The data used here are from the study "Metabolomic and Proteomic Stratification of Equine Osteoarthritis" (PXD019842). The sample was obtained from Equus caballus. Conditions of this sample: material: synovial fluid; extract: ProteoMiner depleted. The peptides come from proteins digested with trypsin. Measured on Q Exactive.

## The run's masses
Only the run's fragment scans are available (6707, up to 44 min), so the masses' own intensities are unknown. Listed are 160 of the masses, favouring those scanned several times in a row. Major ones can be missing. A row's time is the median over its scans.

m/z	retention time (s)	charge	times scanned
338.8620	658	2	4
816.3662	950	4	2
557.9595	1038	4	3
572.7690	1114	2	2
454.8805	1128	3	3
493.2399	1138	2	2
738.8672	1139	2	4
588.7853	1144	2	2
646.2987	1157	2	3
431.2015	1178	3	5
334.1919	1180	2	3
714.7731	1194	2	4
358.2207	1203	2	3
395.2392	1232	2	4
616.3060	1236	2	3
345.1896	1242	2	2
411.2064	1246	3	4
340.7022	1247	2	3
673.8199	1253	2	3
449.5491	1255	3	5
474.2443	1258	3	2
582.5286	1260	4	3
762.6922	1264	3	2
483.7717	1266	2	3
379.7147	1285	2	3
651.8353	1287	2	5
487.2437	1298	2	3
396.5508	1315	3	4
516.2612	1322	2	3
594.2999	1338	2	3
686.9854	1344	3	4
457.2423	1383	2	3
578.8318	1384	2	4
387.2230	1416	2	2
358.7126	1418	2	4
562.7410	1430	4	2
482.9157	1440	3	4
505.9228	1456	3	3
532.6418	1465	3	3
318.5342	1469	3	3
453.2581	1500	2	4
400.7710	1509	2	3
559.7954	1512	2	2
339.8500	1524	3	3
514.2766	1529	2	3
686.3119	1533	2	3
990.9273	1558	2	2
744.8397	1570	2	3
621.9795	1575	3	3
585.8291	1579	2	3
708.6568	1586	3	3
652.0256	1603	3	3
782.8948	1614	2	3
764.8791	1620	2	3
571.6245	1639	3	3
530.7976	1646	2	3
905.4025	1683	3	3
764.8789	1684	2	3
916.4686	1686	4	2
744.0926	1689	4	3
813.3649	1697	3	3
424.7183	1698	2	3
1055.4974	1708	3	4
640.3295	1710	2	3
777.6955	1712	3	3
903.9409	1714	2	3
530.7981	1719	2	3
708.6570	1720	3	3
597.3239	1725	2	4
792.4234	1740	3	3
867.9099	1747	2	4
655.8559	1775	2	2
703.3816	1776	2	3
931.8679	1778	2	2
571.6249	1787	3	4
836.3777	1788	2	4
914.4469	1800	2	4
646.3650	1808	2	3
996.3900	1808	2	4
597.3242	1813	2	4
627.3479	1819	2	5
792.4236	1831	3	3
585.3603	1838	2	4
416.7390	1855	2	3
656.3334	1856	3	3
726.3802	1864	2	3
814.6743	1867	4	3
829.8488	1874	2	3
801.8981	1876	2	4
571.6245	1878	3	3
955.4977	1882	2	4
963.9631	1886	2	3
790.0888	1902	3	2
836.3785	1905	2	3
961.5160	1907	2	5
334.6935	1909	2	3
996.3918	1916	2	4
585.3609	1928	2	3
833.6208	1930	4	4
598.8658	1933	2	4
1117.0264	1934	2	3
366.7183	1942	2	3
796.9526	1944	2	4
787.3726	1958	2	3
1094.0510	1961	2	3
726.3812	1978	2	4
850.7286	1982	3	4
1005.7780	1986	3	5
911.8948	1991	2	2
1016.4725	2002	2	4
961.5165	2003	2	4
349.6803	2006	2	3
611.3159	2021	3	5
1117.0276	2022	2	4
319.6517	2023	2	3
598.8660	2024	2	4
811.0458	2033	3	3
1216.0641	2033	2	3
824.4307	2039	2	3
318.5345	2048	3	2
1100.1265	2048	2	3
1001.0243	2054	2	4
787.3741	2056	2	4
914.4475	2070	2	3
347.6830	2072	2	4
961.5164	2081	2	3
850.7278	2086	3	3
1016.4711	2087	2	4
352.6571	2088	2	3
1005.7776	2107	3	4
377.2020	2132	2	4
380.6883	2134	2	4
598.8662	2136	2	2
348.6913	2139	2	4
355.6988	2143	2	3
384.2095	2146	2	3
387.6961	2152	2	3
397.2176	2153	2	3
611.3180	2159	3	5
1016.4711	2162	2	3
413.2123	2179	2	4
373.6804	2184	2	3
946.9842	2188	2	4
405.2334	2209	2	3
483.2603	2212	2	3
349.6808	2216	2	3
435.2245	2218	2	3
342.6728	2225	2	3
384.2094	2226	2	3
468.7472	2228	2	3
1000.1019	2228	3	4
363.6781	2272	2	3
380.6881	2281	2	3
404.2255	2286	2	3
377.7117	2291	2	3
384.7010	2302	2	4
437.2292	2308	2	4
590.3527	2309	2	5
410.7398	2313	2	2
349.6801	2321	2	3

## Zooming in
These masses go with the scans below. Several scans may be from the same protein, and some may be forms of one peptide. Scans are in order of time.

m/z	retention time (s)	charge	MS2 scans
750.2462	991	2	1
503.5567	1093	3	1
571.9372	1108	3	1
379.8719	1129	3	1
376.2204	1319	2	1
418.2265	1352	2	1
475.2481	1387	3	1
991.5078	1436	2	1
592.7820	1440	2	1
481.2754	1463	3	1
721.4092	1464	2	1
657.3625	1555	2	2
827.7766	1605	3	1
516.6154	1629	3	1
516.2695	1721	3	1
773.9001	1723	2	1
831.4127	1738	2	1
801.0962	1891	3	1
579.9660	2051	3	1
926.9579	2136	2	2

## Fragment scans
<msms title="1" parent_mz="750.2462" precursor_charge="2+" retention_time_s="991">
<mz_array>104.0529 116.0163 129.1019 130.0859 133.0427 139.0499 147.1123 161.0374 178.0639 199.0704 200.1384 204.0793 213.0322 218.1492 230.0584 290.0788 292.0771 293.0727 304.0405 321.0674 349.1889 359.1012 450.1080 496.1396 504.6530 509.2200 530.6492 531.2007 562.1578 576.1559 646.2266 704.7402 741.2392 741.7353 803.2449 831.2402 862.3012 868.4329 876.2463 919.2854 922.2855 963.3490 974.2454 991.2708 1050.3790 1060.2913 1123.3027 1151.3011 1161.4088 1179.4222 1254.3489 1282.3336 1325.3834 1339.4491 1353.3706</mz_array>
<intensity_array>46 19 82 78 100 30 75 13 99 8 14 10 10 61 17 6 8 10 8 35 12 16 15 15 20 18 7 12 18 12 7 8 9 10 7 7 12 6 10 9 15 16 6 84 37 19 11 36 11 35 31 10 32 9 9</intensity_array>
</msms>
What each peak is:
- 147.1123: y1
- 218.1492: y2
- 349.1889: y3
- 509.2200: y4
- 646.2266: y5
- 862.3012: y7
- 963.3490: y8
- 1050.3790: y9
- 1179.4222: y10
- 1339.4491: y11
- 321.0674: b2
- 450.1080: b3
- 991.2708: b8
- 1151.3011: b9
- 1282.3336: b10
- 1353.3706: b11
- 129.1019: y1-H2O
- 130.0859: y1-NH3
- 200.1384: y2-H2O
- 1161.4088: y10-H2O
- 133.0427: a1
- 293.0727: a2
- 1123.3027: a9
- 1254.3489: a10
- 1325.3834: a11
- 741.2392: precursor-H2O²⁺
- 741.7353: precursor-NH3²⁺
- 290.0788: int(C[+57.0215]E)
- 292.0771: int(C[+57.0215]M)
- 104.0529: imm M
Putative peptide: C[+57.0215]C[+57.0215]ESTSEDC[+57.0215]MAK with a sodium ion in place of a proton (+21.982 Da) (unlocalised) (prob. 0.90)
From: Vitamin D-binding protein (GC, F6T0P6)

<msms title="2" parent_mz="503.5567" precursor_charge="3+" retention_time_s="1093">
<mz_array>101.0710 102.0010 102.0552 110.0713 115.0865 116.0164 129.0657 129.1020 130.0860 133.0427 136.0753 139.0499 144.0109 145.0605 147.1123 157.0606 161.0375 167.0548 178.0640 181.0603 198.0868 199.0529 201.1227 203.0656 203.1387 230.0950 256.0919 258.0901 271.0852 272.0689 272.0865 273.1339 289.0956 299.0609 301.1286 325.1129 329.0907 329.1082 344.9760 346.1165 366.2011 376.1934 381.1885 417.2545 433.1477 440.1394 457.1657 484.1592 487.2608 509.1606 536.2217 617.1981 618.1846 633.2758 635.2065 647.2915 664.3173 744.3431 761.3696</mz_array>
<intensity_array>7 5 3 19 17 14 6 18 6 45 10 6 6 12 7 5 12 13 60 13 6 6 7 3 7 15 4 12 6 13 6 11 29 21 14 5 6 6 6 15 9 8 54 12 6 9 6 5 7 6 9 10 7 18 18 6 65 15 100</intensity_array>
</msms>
What each peak is:
- 147.1123: y1
- 417.2545: y4
- 664.3173: y6
- 761.3696: y7
- 381.1885: y7²⁺
- 289.0956: b2
- 346.1165: b3
- 433.1477: b4
- 635.2065: b6
- 129.1020: y1-H2O
- 130.0860: y1-NH3
- 487.2608: y5-NH3
- 647.2915: y6-NH3
- 744.3431: y7-NH3
- 271.0852: b2-H2O
- 272.0689: b2-NH3
- 329.0907: b3-NH3
- 617.1981: b6-H2O
- 618.1846: b6-NH3
- 133.0427: a1
- 145.0605: int(GS)
- 203.0656: int(SD)
- 230.0950: int(PC[+57.0215]-CO)
- 258.0901: int(PC[+57.0215])
- 101.0710: imm Q
Putative peptide: C[+57.0215]QGSSDLPC[+57.0215]SGRGK (prob. 0.99)
From: Integrin beta-like protein 1 (ITGBL1, A0A9L0SZM1)

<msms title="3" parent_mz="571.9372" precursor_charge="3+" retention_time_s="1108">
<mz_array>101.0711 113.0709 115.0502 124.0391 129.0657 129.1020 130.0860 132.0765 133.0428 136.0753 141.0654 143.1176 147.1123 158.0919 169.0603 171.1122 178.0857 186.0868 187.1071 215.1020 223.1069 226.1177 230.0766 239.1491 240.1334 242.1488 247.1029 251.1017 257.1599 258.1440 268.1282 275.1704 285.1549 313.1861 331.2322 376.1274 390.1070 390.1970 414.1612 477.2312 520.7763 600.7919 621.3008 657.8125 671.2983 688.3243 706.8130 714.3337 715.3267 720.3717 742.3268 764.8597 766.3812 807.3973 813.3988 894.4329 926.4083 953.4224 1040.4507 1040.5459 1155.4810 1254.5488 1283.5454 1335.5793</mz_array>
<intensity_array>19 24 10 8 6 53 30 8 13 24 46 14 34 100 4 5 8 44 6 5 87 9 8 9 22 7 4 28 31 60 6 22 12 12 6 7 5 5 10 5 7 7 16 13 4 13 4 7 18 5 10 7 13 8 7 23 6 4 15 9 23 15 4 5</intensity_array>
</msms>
What each peak is:
- 147.1123: y1
- 275.1704: y2
- 390.1970: y3
- 477.2312: y4
- 688.3243: y6
- 1040.5459: y9
- 520.7763: y9²⁺
- 600.7919: y10²⁺
- 657.8125: y11²⁺
- 715.3267: y12²⁺
- 764.8597: y13²⁺
- 186.0868: b2
- 285.1549: b3
- 129.1020: y1-H2O
- 130.0860: y1-NH3
- 258.1440: y2-NH3
- 671.2983: y6-NH3
- 706.8130: y12-NH3²⁺
- 169.0603: b2-NH3
- 268.1282: b3-NH3
- 158.0919: a2
- 257.1599: a3
- 143.1176: int(AV-CO)
- 171.1122: int(AV)
- 187.1071: int(VD-CO)
- 215.1020: int(VD)
- 230.0766: int(DN)
- 390.1070: int(DNC[+57.0215])
- 414.1612: int(PNSD)
- 101.0711: imm Q
- 133.0428: imm C(cam)
Putative peptide: NAVDNC[+57.0215]PRVPNSDQK (prob. 0.99)
From: Cartilage oligomeric matrix protein (COMP, F6U3D3)
Looks chimeric with: SYSSVSC[+57.0215]QVK, 2+, precursor 572.77. Ions: b2 251.1017, y5 621.3008, y6 720.3717, y7 807.3973, y8 894.4329

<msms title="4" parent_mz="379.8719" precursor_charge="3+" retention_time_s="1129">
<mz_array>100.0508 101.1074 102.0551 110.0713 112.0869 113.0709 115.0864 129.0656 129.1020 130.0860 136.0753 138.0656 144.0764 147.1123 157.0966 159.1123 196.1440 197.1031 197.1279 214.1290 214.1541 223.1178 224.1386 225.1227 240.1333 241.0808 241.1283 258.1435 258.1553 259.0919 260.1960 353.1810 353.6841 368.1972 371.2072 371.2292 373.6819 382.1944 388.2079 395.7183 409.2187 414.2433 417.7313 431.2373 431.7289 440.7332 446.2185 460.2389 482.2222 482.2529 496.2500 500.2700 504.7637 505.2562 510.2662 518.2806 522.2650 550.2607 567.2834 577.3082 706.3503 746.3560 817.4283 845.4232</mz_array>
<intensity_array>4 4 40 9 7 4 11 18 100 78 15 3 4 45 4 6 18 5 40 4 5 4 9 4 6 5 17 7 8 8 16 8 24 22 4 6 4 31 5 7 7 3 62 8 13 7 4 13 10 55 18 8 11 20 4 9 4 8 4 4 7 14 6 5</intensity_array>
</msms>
What each peak is:
- 147.1123: y1
- 440.7332: y7²⁺
- 258.1553: b2
- 550.2607: b4
- 353.6841: b5²⁺
- 382.1944: b6²⁺
- 431.7289: b7²⁺
- 496.2500: b8²⁺
- 129.1020: y1-H2O
- 130.0860: y1-NH3
- 258.1435: y2-H2O
- 510.2662: y8-NH3²⁺
- 241.1283: b2-NH3
- 746.3560: b6-NH3
- 373.6819: b6-NH3²⁺
- 845.4232: b7-NH3
- 522.2650: a4
- 101.1074: imm K
- 102.0551: imm E
- 112.0869: imm R-NH3
- 136.0753: imm Y
Putative peptide: TRYERGVEK (prob. 0.99)
From: Prothrombin (F2, F7BFJ1)

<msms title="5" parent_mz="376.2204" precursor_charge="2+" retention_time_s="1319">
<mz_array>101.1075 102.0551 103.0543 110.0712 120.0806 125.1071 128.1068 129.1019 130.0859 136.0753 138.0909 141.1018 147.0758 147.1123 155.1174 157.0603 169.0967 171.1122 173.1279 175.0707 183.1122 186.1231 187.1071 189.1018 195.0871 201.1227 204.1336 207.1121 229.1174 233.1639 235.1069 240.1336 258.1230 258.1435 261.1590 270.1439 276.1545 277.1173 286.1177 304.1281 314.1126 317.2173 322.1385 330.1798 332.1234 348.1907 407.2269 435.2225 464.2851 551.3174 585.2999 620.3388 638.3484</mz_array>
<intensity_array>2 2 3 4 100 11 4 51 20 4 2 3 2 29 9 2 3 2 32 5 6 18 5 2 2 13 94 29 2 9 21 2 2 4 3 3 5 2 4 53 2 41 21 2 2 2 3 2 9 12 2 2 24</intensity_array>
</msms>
What each peak is:
- 147.1123: y1
- 204.1336: y2
- 317.2173: y3
- 464.2851: y4
- 551.3174: y5
- 638.3484: y6
- 201.1227: b2
- 435.2225: b4
- 129.1019: y1-H2O
- 130.0859: y1-NH3
- 186.1231: y2-H2O
- 187.1071: y2-NH3
- 620.3388: y6-H2O
- 183.1122: b2-H2O
- 270.1439: b3-H2O
- 173.1279: a2
- 407.2269: a4
- 147.0758: int(SS-CO)
- 157.0603: int(SS-H2O)
- 171.1122: int(IG)
- 175.0707: int(SS)
- 207.1121: int(SF-CO)
- 233.1639: int(FI-CO)
- 235.1069: int(SF)
- 261.1590: int(FI)
- 304.1281: int(SSF-H2O)
- 322.1385: int(SSF)
- 330.1798: int(SFI-H2O)
- 348.1907: int(SFI)
- 101.1075: imm K
- 120.0806: imm F
Putative peptide: LSSFIGK (prob. 0.99)
From: Vitamin D-binding protein (GC, F6T0P6)

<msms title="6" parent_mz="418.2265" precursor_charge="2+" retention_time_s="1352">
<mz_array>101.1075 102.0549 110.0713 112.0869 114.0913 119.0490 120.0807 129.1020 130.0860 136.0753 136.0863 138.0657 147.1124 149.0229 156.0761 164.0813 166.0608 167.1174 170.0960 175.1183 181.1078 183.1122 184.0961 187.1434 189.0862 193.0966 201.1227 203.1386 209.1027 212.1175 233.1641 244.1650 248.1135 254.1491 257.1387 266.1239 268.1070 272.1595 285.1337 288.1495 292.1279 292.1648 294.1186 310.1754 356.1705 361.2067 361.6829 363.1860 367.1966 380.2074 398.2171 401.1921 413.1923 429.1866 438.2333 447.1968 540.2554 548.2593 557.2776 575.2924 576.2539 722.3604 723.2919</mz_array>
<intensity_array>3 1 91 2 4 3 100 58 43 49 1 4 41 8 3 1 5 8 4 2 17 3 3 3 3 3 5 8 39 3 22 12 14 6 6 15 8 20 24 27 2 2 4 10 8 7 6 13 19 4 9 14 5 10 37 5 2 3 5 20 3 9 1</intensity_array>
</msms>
What each peak is:
- 147.1124: y1
- 310.1754: y2
- 367.1966: y3
- 438.2333: y4
- 575.2924: y5
- 288.1495: y5²⁺
- 722.3604: y6
- 361.6829: y6²⁺
- 398.2171: b3
- 129.1020: y1-H2O
- 130.0860: y1-NH3
- 292.1648: y2-H2O
- 380.2074: b3-H2O
- 233.1641: a2
- 181.1078: int(HA-CO)
- 209.1027: int(HA)
- 257.1387: int(FH-CO)
- 266.1239: int(HAG)
- 285.1337: int(FH)
- 292.1279: int(AGY)
- 356.1705: int(FHA)
- 413.1923: int(FHAG)
- 429.1866: int(HAGY)
- 101.1075: imm K
- 110.0713: imm H
- 120.0807: imm F
- 136.0753: imm Y
Putative peptide: LFHAGYK (prob. 0.99)
From: Prothrombin (F2, F7BFJ1)

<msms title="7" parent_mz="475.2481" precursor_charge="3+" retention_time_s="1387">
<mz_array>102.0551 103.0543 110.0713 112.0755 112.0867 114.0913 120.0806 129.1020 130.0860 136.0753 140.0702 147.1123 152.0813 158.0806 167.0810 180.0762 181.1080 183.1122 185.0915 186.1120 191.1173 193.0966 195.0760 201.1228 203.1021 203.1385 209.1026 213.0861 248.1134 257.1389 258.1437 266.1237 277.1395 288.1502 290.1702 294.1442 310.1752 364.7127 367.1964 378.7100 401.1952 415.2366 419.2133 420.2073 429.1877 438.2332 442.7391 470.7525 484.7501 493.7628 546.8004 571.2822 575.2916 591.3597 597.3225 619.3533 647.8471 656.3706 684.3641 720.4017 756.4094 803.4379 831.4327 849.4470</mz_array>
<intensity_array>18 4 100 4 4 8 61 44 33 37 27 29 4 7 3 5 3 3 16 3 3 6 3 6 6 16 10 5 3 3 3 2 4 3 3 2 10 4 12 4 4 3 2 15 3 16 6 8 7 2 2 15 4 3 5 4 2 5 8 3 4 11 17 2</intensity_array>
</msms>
Relative to scan 6, the neutral mass is about 588.28 Da heavier. The peaks in common include scan 6's y1, y2, y3, y4, y5 and y5²⁺.
What each peak is:
- 147.1123: y1
- 310.1752: y2
- 367.1964: y3
- 438.2332: y4
- 575.2916: y5
- 288.1502: y5²⁺
- 546.8004: y9²⁺
- 597.3225: y10²⁺
- 647.8471: y11²⁺
- 849.4470: b7
- 129.1020: y1-H2O
- 130.0860: y1-NH3
- 213.0861: b2-H2O
- 571.2822: b5-H2O
- 684.3641: b6-H2O
- 831.4327: b7-H2O
- 484.7501: b8-H2O²⁺
- 102.0551: a1
- 203.1021: a2
- 181.1080: int(HA-CO)
- 209.1026: int(HA)
- 266.1237: int(HAG)
- 429.1877: int(HAGY)
- 110.0713: imm H
- 112.0867: imm R-NH3
- 120.0806: imm F
- 136.0753: imm Y
Putative peptide: ETTTRLFHAGYK (prob. 0.99)
From: Prothrombin (F2, F7BFJ1)

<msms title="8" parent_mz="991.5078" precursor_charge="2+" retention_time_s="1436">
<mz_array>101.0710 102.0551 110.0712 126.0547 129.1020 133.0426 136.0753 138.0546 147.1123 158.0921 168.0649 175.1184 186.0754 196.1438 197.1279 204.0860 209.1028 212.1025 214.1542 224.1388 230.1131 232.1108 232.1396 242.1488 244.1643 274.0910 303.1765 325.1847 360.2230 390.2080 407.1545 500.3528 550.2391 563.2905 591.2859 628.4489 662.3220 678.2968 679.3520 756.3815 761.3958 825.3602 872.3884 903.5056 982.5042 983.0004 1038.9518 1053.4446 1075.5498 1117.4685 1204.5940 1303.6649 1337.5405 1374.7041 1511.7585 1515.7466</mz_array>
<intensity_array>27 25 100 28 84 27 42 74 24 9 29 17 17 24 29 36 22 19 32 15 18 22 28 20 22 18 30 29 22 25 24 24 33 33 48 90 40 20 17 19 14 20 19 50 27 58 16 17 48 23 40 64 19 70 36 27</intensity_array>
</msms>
What each peak is:
- 147.1123: y1
- 628.4489: y5
- 903.5056: y7
- 1075.5498: y9
- 1204.5940: y10
- 1303.6649: y11
- 1374.7041: y12
- 1511.7585: y13
- 756.3815: y13²⁺
- 242.1488: b2
- 679.3520: b6
- 129.1020: y1-H2O
- 224.1388: b2-H2O
- 325.1847: b3-H2O
- 591.2859: b5-NH3
- 662.3220: b6-NH3
- 761.3958: b7-NH3
- 1337.5405: b12-NH3
- 101.0710: a1
- 214.1542: a2
- 982.5042: precursor-H2O²⁺
- 983.0004: precursor-NH3²⁺
- 209.1028: int(HA)
- 212.1025: int(TQ-H2O)
- 230.1131: int(TQ)
- 102.0551: imm E
- 110.0712: imm H
- 133.0426: imm C(cam)
Putative peptide: QLTQHAVEGDC[+57.0215]DVRLLK (prob. 0.99)
From: Alpha-2-HS-glycoprotein (AHSG, A0A5F5Q0V8)

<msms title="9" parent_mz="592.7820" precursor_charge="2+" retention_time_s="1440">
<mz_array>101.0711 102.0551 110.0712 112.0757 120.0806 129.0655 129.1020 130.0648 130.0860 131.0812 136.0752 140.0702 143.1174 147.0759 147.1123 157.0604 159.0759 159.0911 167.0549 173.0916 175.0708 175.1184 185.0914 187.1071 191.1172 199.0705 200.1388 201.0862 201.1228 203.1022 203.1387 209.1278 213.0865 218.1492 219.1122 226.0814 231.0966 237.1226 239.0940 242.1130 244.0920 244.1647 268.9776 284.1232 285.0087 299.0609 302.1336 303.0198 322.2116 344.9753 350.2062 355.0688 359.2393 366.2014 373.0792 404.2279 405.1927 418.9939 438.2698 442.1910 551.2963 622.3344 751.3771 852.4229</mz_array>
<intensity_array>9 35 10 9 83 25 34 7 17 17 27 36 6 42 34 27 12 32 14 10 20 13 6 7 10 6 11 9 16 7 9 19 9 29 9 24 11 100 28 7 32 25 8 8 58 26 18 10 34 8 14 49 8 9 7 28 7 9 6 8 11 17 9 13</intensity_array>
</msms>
What each peak is:
- 147.1123: y1
- 218.1492: y2
- 404.2279: y3
- 551.2963: y4
- 622.3344: y5
- 751.3771: y6
- 852.4229: y7
- 175.0708: b2
- 129.1020: y1-H2O
- 130.0860: y1-NH3
- 200.1388: y2-H2O
- 201.1228: y2-NH3
- 157.0604: b2-H2O
- 244.0920: b3-H2O
- 147.0759: a2
- 284.1232: int(ATE-H2O)
- 302.1336: int(ATE)
- 405.1927: int(AFW)
- 102.0551: imm E
- 120.0806: imm F
- 159.0911: imm W
Putative peptide: SSSATEAFWAK (prob. 0.99)
From: Prothrombin (F2, F7BFJ1)

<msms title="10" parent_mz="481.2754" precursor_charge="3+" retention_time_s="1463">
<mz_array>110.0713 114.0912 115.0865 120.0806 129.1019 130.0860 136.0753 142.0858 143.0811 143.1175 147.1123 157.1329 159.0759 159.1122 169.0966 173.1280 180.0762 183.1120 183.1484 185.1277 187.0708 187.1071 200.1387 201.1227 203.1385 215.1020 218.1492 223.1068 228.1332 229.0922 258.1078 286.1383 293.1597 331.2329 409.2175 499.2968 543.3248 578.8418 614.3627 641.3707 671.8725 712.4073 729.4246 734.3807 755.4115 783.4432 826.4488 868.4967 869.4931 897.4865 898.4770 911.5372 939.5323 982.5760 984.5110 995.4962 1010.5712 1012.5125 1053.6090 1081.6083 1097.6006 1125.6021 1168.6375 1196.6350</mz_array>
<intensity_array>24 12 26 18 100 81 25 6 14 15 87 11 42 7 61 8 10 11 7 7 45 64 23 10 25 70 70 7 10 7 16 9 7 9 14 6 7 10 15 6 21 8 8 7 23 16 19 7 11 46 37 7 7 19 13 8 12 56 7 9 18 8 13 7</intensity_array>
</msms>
What each peak is:
- 147.1123: y1
- 218.1492: y2
- 331.2329: y3
- 729.4246: y7
- 543.3248: y10²⁺
- 578.8418: y11²⁺
- 614.3627: y12²⁺
- 671.8725: y13²⁺
- 215.1020: b2
- 286.1383: b3
- 129.1019: y1-H2O
- 130.0860: y1-NH3
- 200.1387: y2-H2O
- 201.1227: y2-NH3
- 868.4967: y8-NH3
- 187.1071: a2
- 258.1078: int(DAA)
Putative peptide: VDAASLRGLNNLAK (prob. 0.99)
From: Decorin (DCN, O46542)

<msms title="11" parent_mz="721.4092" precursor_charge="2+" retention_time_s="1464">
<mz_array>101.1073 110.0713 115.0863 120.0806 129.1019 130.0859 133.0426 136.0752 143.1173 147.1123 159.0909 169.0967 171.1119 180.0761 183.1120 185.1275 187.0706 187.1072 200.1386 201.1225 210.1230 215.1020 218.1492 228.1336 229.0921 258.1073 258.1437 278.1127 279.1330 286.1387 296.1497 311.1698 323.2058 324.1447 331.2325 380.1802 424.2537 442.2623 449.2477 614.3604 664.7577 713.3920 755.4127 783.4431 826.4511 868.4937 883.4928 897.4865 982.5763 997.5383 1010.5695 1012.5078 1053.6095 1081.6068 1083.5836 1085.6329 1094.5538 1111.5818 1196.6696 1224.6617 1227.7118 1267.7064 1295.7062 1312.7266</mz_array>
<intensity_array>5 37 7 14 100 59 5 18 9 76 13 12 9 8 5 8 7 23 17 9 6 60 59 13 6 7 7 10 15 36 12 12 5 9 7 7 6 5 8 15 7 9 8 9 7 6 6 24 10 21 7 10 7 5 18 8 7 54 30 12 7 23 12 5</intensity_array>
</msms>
The same neutral mass as scan 10, in a different charge state and at about the same time. Recurring here: scan 10's b2, b3, y1, y2, y3 and y12²⁺.
What each peak is:
- 147.1123: y1
- 218.1492: y2
- 331.2325: y3
- 1085.6329: y10
- 1227.7118: y12
- 614.3604: y12²⁺
- 215.1020: b2
- 286.1387: b3
- 713.3920: b7
- 883.4928: b9
- 997.5383: b10
- 1111.5818: b11
- 1224.6617: b12
- 1295.7062: b13
- 129.1019: y1-H2O
- 130.0859: y1-NH3
- 200.1386: y2-H2O
- 201.1225: y2-NH3
- 868.4937: y8-NH3
- 1094.5538: b11-NH3
- 187.1072: a2
- 258.1437: a3
- 1083.5836: a11
- 1196.6696: a12
- 1267.7064: a13
- 143.1173: int(GL-CO)
- 171.1119: int(GL)
- 185.1275: int(LA)
- 187.0706: int(DA)
- 228.1336: int(LN)
- 229.0921: int(NN)
- 258.1073: int(DAA)
- 101.1073: imm K
Putative peptide: VDAASLRGLNNLAK (prob. 0.99)
From: Decorin (DCN, O46542)

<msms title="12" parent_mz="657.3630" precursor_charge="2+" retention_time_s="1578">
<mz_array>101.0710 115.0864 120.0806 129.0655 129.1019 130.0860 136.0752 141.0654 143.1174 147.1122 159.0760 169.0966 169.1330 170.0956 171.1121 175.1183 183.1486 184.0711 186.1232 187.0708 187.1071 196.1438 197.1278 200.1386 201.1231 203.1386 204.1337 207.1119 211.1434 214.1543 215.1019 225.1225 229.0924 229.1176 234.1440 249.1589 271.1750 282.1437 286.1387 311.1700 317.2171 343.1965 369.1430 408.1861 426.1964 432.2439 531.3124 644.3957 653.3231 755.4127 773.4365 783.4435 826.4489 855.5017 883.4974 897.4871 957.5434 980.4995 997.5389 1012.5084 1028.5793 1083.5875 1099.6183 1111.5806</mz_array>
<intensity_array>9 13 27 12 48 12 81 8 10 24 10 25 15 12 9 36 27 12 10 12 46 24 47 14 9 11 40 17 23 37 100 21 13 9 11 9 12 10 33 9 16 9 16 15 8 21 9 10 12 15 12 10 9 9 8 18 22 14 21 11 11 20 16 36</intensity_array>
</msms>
Relative to scan 11, the neutral mass is about 128.09 Da lighter. The peaks in common include that scan's b2, b3, b9, b10 and b11. Moved by the same mass: that scan's y3 to 203.1386 (y2 here), y10 to 957.5434 (y9 here), y12 to 1099.6183 (y11 here).
What each peak is:
- 203.1386: y2
- 957.5434: y9
- 1028.5793: y10
- 1099.6183: y11
- 215.1019: b2
- 286.1387: b3
- 883.4974: b9
- 997.5389: b10
- 1111.5806: b11
- 426.1964: b5-H2O
- 187.1071: a2
- 855.5017: a9
- 1083.5875: a11
- 343.1965: int(AASL)
Putative peptide: VDAASLRGLNNLA (prob. 0.99)
From: Decorin (DCN, O46542)

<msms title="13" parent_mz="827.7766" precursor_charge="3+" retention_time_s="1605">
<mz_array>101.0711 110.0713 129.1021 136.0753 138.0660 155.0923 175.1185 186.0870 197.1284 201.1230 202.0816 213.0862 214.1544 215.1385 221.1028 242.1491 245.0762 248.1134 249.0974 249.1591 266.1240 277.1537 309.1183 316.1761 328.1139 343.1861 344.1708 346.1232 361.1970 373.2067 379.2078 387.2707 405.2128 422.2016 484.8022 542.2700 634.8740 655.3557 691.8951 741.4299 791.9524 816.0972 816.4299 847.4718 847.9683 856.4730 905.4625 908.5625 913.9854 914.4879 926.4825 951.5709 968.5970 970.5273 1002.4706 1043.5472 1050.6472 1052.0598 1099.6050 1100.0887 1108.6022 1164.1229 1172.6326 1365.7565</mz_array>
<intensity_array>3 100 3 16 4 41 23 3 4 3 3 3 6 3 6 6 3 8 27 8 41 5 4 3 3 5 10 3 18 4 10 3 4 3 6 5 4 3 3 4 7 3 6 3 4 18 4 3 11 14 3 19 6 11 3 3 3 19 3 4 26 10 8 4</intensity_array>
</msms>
What each peak is:
- 175.1185: y1
- 387.2707: y3
- 968.5970: y8
- 484.8022: y8²⁺
- 634.8740: y11²⁺
- 691.8951: y12²⁺
- 741.4299: y13²⁺
- 791.9524: y14²⁺
- 856.4730: y15²⁺
- 913.9854: y16²⁺
- 970.5273: y17²⁺
- 1052.0598: y18²⁺
- 1108.6022: y19²⁺
- 1172.6326: y20²⁺
- 266.1240: b2
- 379.2078: b3
- 542.2700: b4
- 655.3557: b5
- 951.5709: y8-NH3
- 1050.6472: y9-NH3
- 1365.7565: y12-NH3
- 847.4718: y15-H2O²⁺
- 847.9683: y15-NH3²⁺
- 1043.5472: y18-NH3²⁺
- 1099.6050: y19-H2O²⁺
- 1100.0887: y19-NH3²⁺
- 1164.1229: y20-NH3²⁺
- 248.1134: b2-H2O
- 249.0974: b2-NH3
- 361.1970: b3-H2O
- 197.1284: int(VP)
- 201.1230: int(TV)
- 202.0816: int(NS)
- 214.1544: int(QL-CO)
- 242.1491: int(QL)
- 245.0762: int(DE)
- 249.1591: int(LY-CO)
- 277.1537: int(LY)
- 328.1139: int(DET-H2O)
- 346.1232: int(DET)
- 405.2128: int(QLY)
- 101.0711: imm Q
- 110.0713: imm H
- 136.0753: imm Y
- 914.4879: y16²⁺ isotope
Putative peptide: HQLYIDETVNSNVPTNIRVLR (prob. 0.99)
From: Fibrinogen beta chain (FGB, F6PH38)

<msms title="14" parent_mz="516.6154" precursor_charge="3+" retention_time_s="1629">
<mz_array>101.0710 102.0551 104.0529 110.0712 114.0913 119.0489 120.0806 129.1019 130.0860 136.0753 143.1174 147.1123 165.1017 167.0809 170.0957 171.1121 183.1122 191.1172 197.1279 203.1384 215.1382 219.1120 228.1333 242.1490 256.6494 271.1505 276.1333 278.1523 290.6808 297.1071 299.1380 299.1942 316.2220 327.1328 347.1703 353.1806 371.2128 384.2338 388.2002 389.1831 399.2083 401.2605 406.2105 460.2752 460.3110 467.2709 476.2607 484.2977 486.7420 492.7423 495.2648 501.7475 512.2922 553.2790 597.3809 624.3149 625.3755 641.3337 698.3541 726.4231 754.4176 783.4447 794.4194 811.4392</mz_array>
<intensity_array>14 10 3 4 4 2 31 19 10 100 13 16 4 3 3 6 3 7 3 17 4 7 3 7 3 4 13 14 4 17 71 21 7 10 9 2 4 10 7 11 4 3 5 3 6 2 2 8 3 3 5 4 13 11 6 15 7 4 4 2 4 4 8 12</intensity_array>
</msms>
What each peak is:
- 147.1123: y1
- 278.1523: y2
- 406.2105: y3
- 553.2790: y4
- 624.3149: y5
- 794.4194: y7
- 228.1333: b2
- 384.2338: b3
- 512.2922: b4
- 256.6494: b4²⁺
- 625.3755: b5
- 754.4176: b6
- 811.4392: b7
- 129.1019: y1-H2O
- 130.0860: y1-NH3
- 388.2002: y3-H2O
- 389.1831: y3-NH3
- 495.2648: b4-NH3
- 484.2977: a4
- 597.3809: a5
- 726.4231: a6
- 783.4447: a7
- 242.1490: int(GLA)
- 347.1703: int(AFQ)
- 399.2083: int(NRQ)
- 101.0710: imm Q
- 102.0551: imm E
- 104.0529: imm M
- 120.0806: imm F
Putative peptide: LNRQLEGLAFQMK (prob. 0.99)
From: Apolipoprotein A-IV (APOA4, A0A5F5PEE6)

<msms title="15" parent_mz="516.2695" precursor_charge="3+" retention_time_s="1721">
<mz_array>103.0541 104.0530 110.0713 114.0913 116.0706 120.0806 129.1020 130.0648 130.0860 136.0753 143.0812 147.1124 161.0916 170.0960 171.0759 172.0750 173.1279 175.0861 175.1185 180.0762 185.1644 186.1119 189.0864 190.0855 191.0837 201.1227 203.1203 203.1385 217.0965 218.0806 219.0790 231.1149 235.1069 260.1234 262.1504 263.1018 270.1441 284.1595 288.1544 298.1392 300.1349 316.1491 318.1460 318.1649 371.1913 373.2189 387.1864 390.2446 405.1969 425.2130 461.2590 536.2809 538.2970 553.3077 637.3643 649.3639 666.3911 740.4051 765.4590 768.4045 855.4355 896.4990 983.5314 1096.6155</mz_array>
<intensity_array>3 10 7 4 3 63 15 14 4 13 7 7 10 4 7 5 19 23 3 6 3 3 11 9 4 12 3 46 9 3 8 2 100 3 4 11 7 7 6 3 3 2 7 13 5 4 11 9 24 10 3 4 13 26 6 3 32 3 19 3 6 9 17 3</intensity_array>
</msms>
What each peak is:
- 147.1124: y1
- 390.2446: y3
- 553.3077: y4
- 666.3911: y5
- 765.4590: y6
- 896.4990: y7
- 983.5314: y8
- 1096.6155: y9
- 263.1018: b2
- 129.1020: y1-H2O
- 130.0860: y1-NH3
- 373.2189: y3-NH3
- 536.2809: y4-NH3
- 649.3639: y5-NH3
- 235.1069: a2
- 161.0916: int(TS-CO)
- 171.0759: int(TS-H2O)
- 173.1279: int(SL-CO)
- 189.0864: int(TS)
- 191.0837: int(SM-CO)
- 201.1227: int(SL)
- 203.1203: int(MV-CO)
- 219.0790: int(SM)
- 231.1149: int(MV)
- 270.1441: int(SLS-H2O)
- 288.1544: int(SLS)
- 300.1349: int(SMV-H2O)
- 318.1460: int(SMV)
- 104.0530: imm M
- 120.0806: imm F
- 136.0753: imm Y
Putative peptide: DFTSLSMVLYSRK (prob. 0.99)
From: Vitamin D-binding protein (GC, F6T0P6)

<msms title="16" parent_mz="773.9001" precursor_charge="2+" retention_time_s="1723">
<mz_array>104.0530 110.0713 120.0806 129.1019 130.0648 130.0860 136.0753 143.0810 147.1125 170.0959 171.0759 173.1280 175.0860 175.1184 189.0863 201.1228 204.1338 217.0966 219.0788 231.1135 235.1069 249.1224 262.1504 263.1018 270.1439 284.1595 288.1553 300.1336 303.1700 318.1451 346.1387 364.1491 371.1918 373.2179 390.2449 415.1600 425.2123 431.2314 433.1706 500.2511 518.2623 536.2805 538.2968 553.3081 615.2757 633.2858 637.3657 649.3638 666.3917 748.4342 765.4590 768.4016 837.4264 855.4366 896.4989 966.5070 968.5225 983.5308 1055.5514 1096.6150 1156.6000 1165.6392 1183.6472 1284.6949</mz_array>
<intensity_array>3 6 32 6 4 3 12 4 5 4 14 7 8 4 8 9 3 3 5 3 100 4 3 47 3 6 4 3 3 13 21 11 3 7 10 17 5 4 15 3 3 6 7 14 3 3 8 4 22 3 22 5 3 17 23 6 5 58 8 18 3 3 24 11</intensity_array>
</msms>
Same neutral mass as scan 15, in a different charge state and at about the same time. Recurring here: scan 15's y1, y3, y4, y5, y6, y7, y8 and y9.
What each peak is:
- 147.1125: y1
- 390.2449: y3
- 553.3081: y4
- 666.3917: y5
- 765.4590: y6
- 896.4989: y7
- 983.5308: y8
- 1096.6150: y9
- 1183.6472: y10
- 1284.6949: y11
- 263.1018: b2
- 364.1491: b3
- 129.1019: y1-H2O
- 130.0860: y1-NH3
- 373.2179: y3-NH3
- 536.2805: y4-NH3
- 649.3638: y5-NH3
- 748.4342: y6-NH3
- 966.5070: y8-NH3
- 1165.6392: y10-H2O
- 346.1387: b3-H2O
- 433.1706: b4-H2O
- 633.2858: b6-H2O
- 235.1069: a2
- 171.0759: int(TS-H2O)
- 173.1280: int(SL-CO)
- 189.0863: int(TS)
- 201.1228: int(SL)
- 219.0788: int(SM)
- 231.1135: int(MV)
- 249.1224: int(FT)
- 270.1439: int(SLS-H2O)
- 288.1553: int(SLS)
- 318.1451: int(SMV)
- 431.2314: int(LSMV)
- 104.0530: imm M
- 120.0806: imm F
- 136.0753: imm Y
Putative peptide: DFTSLSMVLYSRK (prob. 0.99)
From: Vitamin D-binding protein (GC, F6T0P6)

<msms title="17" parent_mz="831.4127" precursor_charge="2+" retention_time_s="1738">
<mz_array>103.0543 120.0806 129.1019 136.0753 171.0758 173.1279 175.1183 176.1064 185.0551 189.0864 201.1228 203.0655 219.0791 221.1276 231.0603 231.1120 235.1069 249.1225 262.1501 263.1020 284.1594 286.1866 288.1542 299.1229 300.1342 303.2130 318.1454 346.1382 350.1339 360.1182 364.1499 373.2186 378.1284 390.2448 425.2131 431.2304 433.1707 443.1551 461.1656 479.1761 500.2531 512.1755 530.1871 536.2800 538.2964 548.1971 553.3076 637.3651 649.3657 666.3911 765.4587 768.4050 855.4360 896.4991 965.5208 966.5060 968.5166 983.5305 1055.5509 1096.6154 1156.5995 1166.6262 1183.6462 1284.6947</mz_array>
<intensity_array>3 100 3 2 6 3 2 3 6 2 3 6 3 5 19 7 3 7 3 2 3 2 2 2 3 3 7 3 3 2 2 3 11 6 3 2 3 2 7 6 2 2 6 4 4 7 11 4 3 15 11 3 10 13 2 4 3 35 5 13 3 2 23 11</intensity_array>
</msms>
Relative to scan 15, this peptide measures about 115.02 Da heavier. The peaks in common include scan 15's y3, y4, y5, y6, y7, y8 and y9. Shifted by that mass: scan 15's b2 to 378.1284 (b3 here).
What each peak is:
- 303.2130: y2
- 390.2448: y3
- 553.3076: y4
- 666.3911: y5
- 765.4587: y6
- 896.4991: y7
- 983.5305: y8
- 1096.6154: y9
- 1183.6462: y10
- 1284.6947: y11
- 231.0603: b2
- 378.1284: b3
- 479.1761: b4
- 129.1019: y1-H2O
- 286.1866: y2-NH3
- 373.2186: y3-NH3
- 536.2800: y4-NH3
- 649.3657: y5-NH3
- 965.5208: y8-H2O
- 966.5060: y8-NH3
- 1166.6262: y10-NH3
- 360.1182: b3-H2O
- 461.1656: b4-H2O
- 548.1971: b5-H2O
- 203.0655: a2
- 350.1339: a3
- 171.0758: int(TS-H2O)
- 173.1279: int(SL-CO)
- 189.0864: int(TS)
- 201.1228: int(SL)
- 219.0791: int(SM)
- 221.1276: int(FT-CO)
- 231.1120: int(FT-H2O)
- 235.1069: int(DF-CO)
- 249.1225: int(FT)
- 263.1020: int(DF)
- 288.1542: int(SLS)
- 300.1342: int(SMV-H2O)
- 318.1454: int(SMV)
- 346.1382: int(DFT-H2O)
- 364.1499: int(DFT)
- 431.2304: int(LSMV)
- 120.0806: imm F
- 136.0753: imm Y
Putative peptide: DDFTSLSMVLYSRK (prob. 0.99)
From: Vitamin D-binding protein (GC, F6T0P6)

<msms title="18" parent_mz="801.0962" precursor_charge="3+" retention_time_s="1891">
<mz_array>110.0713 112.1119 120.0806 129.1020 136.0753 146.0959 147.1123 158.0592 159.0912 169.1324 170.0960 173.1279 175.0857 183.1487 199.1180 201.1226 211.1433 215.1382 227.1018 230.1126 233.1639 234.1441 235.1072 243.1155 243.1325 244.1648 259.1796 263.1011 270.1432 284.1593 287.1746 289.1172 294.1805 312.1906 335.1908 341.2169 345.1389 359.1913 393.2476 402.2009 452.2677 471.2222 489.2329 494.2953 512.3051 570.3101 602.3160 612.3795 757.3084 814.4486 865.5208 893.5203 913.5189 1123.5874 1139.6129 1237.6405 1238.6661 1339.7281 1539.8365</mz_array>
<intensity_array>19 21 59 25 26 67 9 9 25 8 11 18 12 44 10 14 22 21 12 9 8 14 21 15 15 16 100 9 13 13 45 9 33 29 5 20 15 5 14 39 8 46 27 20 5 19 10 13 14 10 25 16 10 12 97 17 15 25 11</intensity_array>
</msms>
What each peak is:
- 147.1123: y1
- 244.1648: y2
- 814.4486: y7
- 913.5189: y8
- 1139.6129: y10
- 570.3101: y10²⁺
- 1339.7281: y12
- 1539.8365: y14
- 287.1746: b2
- 402.2009: b3
- 489.2329: b4
- 129.1020: y1-H2O
- 471.2222: b4-H2O
- 112.1119: a1
- 259.1796: a2
- 173.1279: int(TV-CO)
- 183.1487: int(PI-CO)
- 201.1226: int(TV)
- 211.1433: int(PI)
- 215.1382: int(IT)
- 227.1018: int(PE)
- 235.1072: int(FD-CO)
- 263.1011: int(FD)
- 294.1805: int(PIT-H2O)
- 312.1906: int(PIT)
- 512.3051: int(PITVT)
- 120.0806: imm F
- 136.0753: imm Y
Putative peptide: [+26.0157]-LFDSYPITVTVPEVVSRNNPK (prob. 0.90)
From: Clusterin (CLU, Q29482)

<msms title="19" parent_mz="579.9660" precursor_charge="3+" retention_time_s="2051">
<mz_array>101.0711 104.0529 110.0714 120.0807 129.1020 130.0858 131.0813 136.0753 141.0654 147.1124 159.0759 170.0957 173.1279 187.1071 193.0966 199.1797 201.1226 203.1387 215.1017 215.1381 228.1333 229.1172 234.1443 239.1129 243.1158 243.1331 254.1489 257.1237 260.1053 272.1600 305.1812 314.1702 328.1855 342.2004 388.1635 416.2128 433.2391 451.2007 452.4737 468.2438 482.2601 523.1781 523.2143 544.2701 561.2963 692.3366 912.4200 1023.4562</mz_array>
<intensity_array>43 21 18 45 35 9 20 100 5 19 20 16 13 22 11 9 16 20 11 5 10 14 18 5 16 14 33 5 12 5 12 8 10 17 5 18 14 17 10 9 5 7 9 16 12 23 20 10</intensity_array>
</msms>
What each peak is:
- 147.1124: y1
- 234.1443: y2
- 305.1812: y3
- 433.2391: y4
- 561.2963: y5
- 692.3366: y6
- 912.4200: y8
- 159.0759: b2
- 272.1600: b3
- 129.1020: y1-H2O
- 130.0858: y1-NH3
- 416.2128: y4-NH3
- 544.2701: y5-NH3
- 1023.4562: y9-NH3
- 141.0654: b2-H2O
- 254.1489: b3-H2O
- 482.2601: b5-H2O
- 131.0813: a2
- 173.1279: int(SL-CO)
- 187.1071: int(DV-CO)
- 201.1226: int(SL)
- 215.1017: int(DV)
- 228.1333: int(VQ)
- 229.1172: int(LD)
- 257.1237: int(QQ)
- 260.1053: int(MQ)
- 314.1702: int(DVV)
- 328.1855: int(LDV)
- 342.2004: int(LLD)
- 388.1635: int(MQQ)
- 101.0711: imm Q
- 104.0529: imm M
- 136.0753: imm Y
Putative peptide: ASLLDVVQGYMQQASK (prob. 0.99)
From: Apolipoprotein C-III (APOC3, P0DN28)

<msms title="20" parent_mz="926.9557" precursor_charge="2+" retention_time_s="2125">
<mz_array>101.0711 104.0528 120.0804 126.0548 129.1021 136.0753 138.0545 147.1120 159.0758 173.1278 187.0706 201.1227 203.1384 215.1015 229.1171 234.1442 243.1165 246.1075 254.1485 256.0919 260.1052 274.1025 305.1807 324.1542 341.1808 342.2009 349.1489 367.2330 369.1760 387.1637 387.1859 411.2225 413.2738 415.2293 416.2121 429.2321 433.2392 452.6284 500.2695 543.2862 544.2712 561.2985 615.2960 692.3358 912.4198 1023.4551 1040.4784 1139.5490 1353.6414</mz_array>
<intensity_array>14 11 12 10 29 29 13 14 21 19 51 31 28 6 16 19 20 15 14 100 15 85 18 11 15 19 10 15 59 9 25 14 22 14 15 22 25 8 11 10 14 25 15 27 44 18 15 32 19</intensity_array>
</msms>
Relative to scan 19, this peptide measures about 115.02 Da heavier. Shared peaks include scan 19's y1, y2, y3, y4, y5, y6 and y8. Shifted by that mass: scan 19's b2 to 274.1025 (b3 here), b3 to 387.1859 (b4 here).
What each peak is:
- 147.1120: y1
- 234.1442: y2
- 305.1807: y3
- 433.2392: y4
- 561.2985: y5
- 692.3358: y6
- 912.4198: y8
- 1040.4784: y9
- 1139.5490: y10
- 1353.6414: y12
- 187.0706: b2
- 274.1025: b3
- 387.1859: b4
- 500.2695: b5
- 615.2960: b6
- 129.1021: y1-H2O
- 415.2293: y4-H2O
- 416.2121: y4-NH3
- 543.2862: y5-H2O
- 544.2712: y5-NH3
- 1023.4551: y9-NH3
- 256.0919: b3-H2O
- 369.1760: b4-H2O
- 159.0758: a2
- 246.1075: a3
- 173.1278: int(SL-CO)
- 201.1227: int(SL)
- 215.1015: int(DV)
- 229.1171: int(LD)
- 260.1052: int(MQ)
- 342.2009: int(LLD)
- 349.1489: int(QGY)
- 429.2321: int(SLLD)
- 101.0711: imm Q
- 104.0528: imm M
- 136.0753: imm Y
Putative peptide: DASLLDVVQGYMQQASK (prob. 0.99)
From: Apolipoprotein C-III (APOC3, P0DN28)

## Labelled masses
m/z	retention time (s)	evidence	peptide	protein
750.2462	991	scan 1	C[+57.0215]C[+57.0215]ESTSEDC[+57.0215]MAK plus a sodium ion in place of a proton (+21.982 Da), site not determined	Vitamin D-binding protein (F6T0P6)
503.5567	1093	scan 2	C[+57.0215]QGSSDLPC[+57.0215]SGRGK	ITGBL1
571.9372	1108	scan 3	NAVDNC[+57.0215]PRVPNSDQK	COMP
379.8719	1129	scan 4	TRYERGVEK	Prothrombin (F7BFJ1)
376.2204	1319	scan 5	LSSFIGK	Vitamin D-binding protein (F6T0P6)
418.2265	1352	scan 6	LFHAGYK	Prothrombin (F7BFJ1)
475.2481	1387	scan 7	ETTTRLFHAGYK	Prothrombin (F7BFJ1)
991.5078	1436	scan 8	QLTQHAVEGDC[+57.0215]DVRLLK	AHSG
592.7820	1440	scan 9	SSSATEAFWAK	Prothrombin (F7BFJ1)
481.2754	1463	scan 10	VDAASLRGLNNLAK	DCN
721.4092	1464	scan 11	VDAASLRGLNNLAK	DCN
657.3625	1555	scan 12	VDAASLRGLNNLA	DCN
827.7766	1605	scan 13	HQLYIDETVNSNVPTNIRVLR	FGB
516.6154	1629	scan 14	LNRQLEGLAFQMK	APOA4
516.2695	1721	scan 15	DFTSLSMVLYSRK	Vitamin D-binding protein (F6T0P6)
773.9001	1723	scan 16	DFTSLSMVLYSRK	Vitamin D-binding protein (F6T0P6)
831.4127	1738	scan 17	DDFTSLSMVLYSRK	Vitamin D-binding protein (F6T0P6)
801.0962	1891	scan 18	[+26.0157]-LFDSYPITVTVPEVVSRNNPK	CLU
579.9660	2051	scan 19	ASLLDVVQGYMQQASK	APOC3
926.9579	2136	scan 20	DASLLDVVQGYMQQASK	APOC3

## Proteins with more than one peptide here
- Scans 1, 5, 15, 16 and 17: 4 peptides of Vitamin D-binding protein (GC, F6T0P6). These scans cover residues 52-65, 279-290 and 410-416 of its 488 residues.
- Scans 4, 6, 7 and 9: 4 peptides of Prothrombin (F2, F7BFJ1). These scans cover residues 77-87, 432-440 and 487-498 of its 622 residues.
- Scans 10, 11 and 12: 2 peptides of Decorin (DCN, O46542). These scans cover residues 237-250 of its 360 residues.
- Scans 19 and 20: 2 peptides of Apolipoprotein C-III (APOC3, P0DN28). These scans cover residues 23-39 of its 97 residues.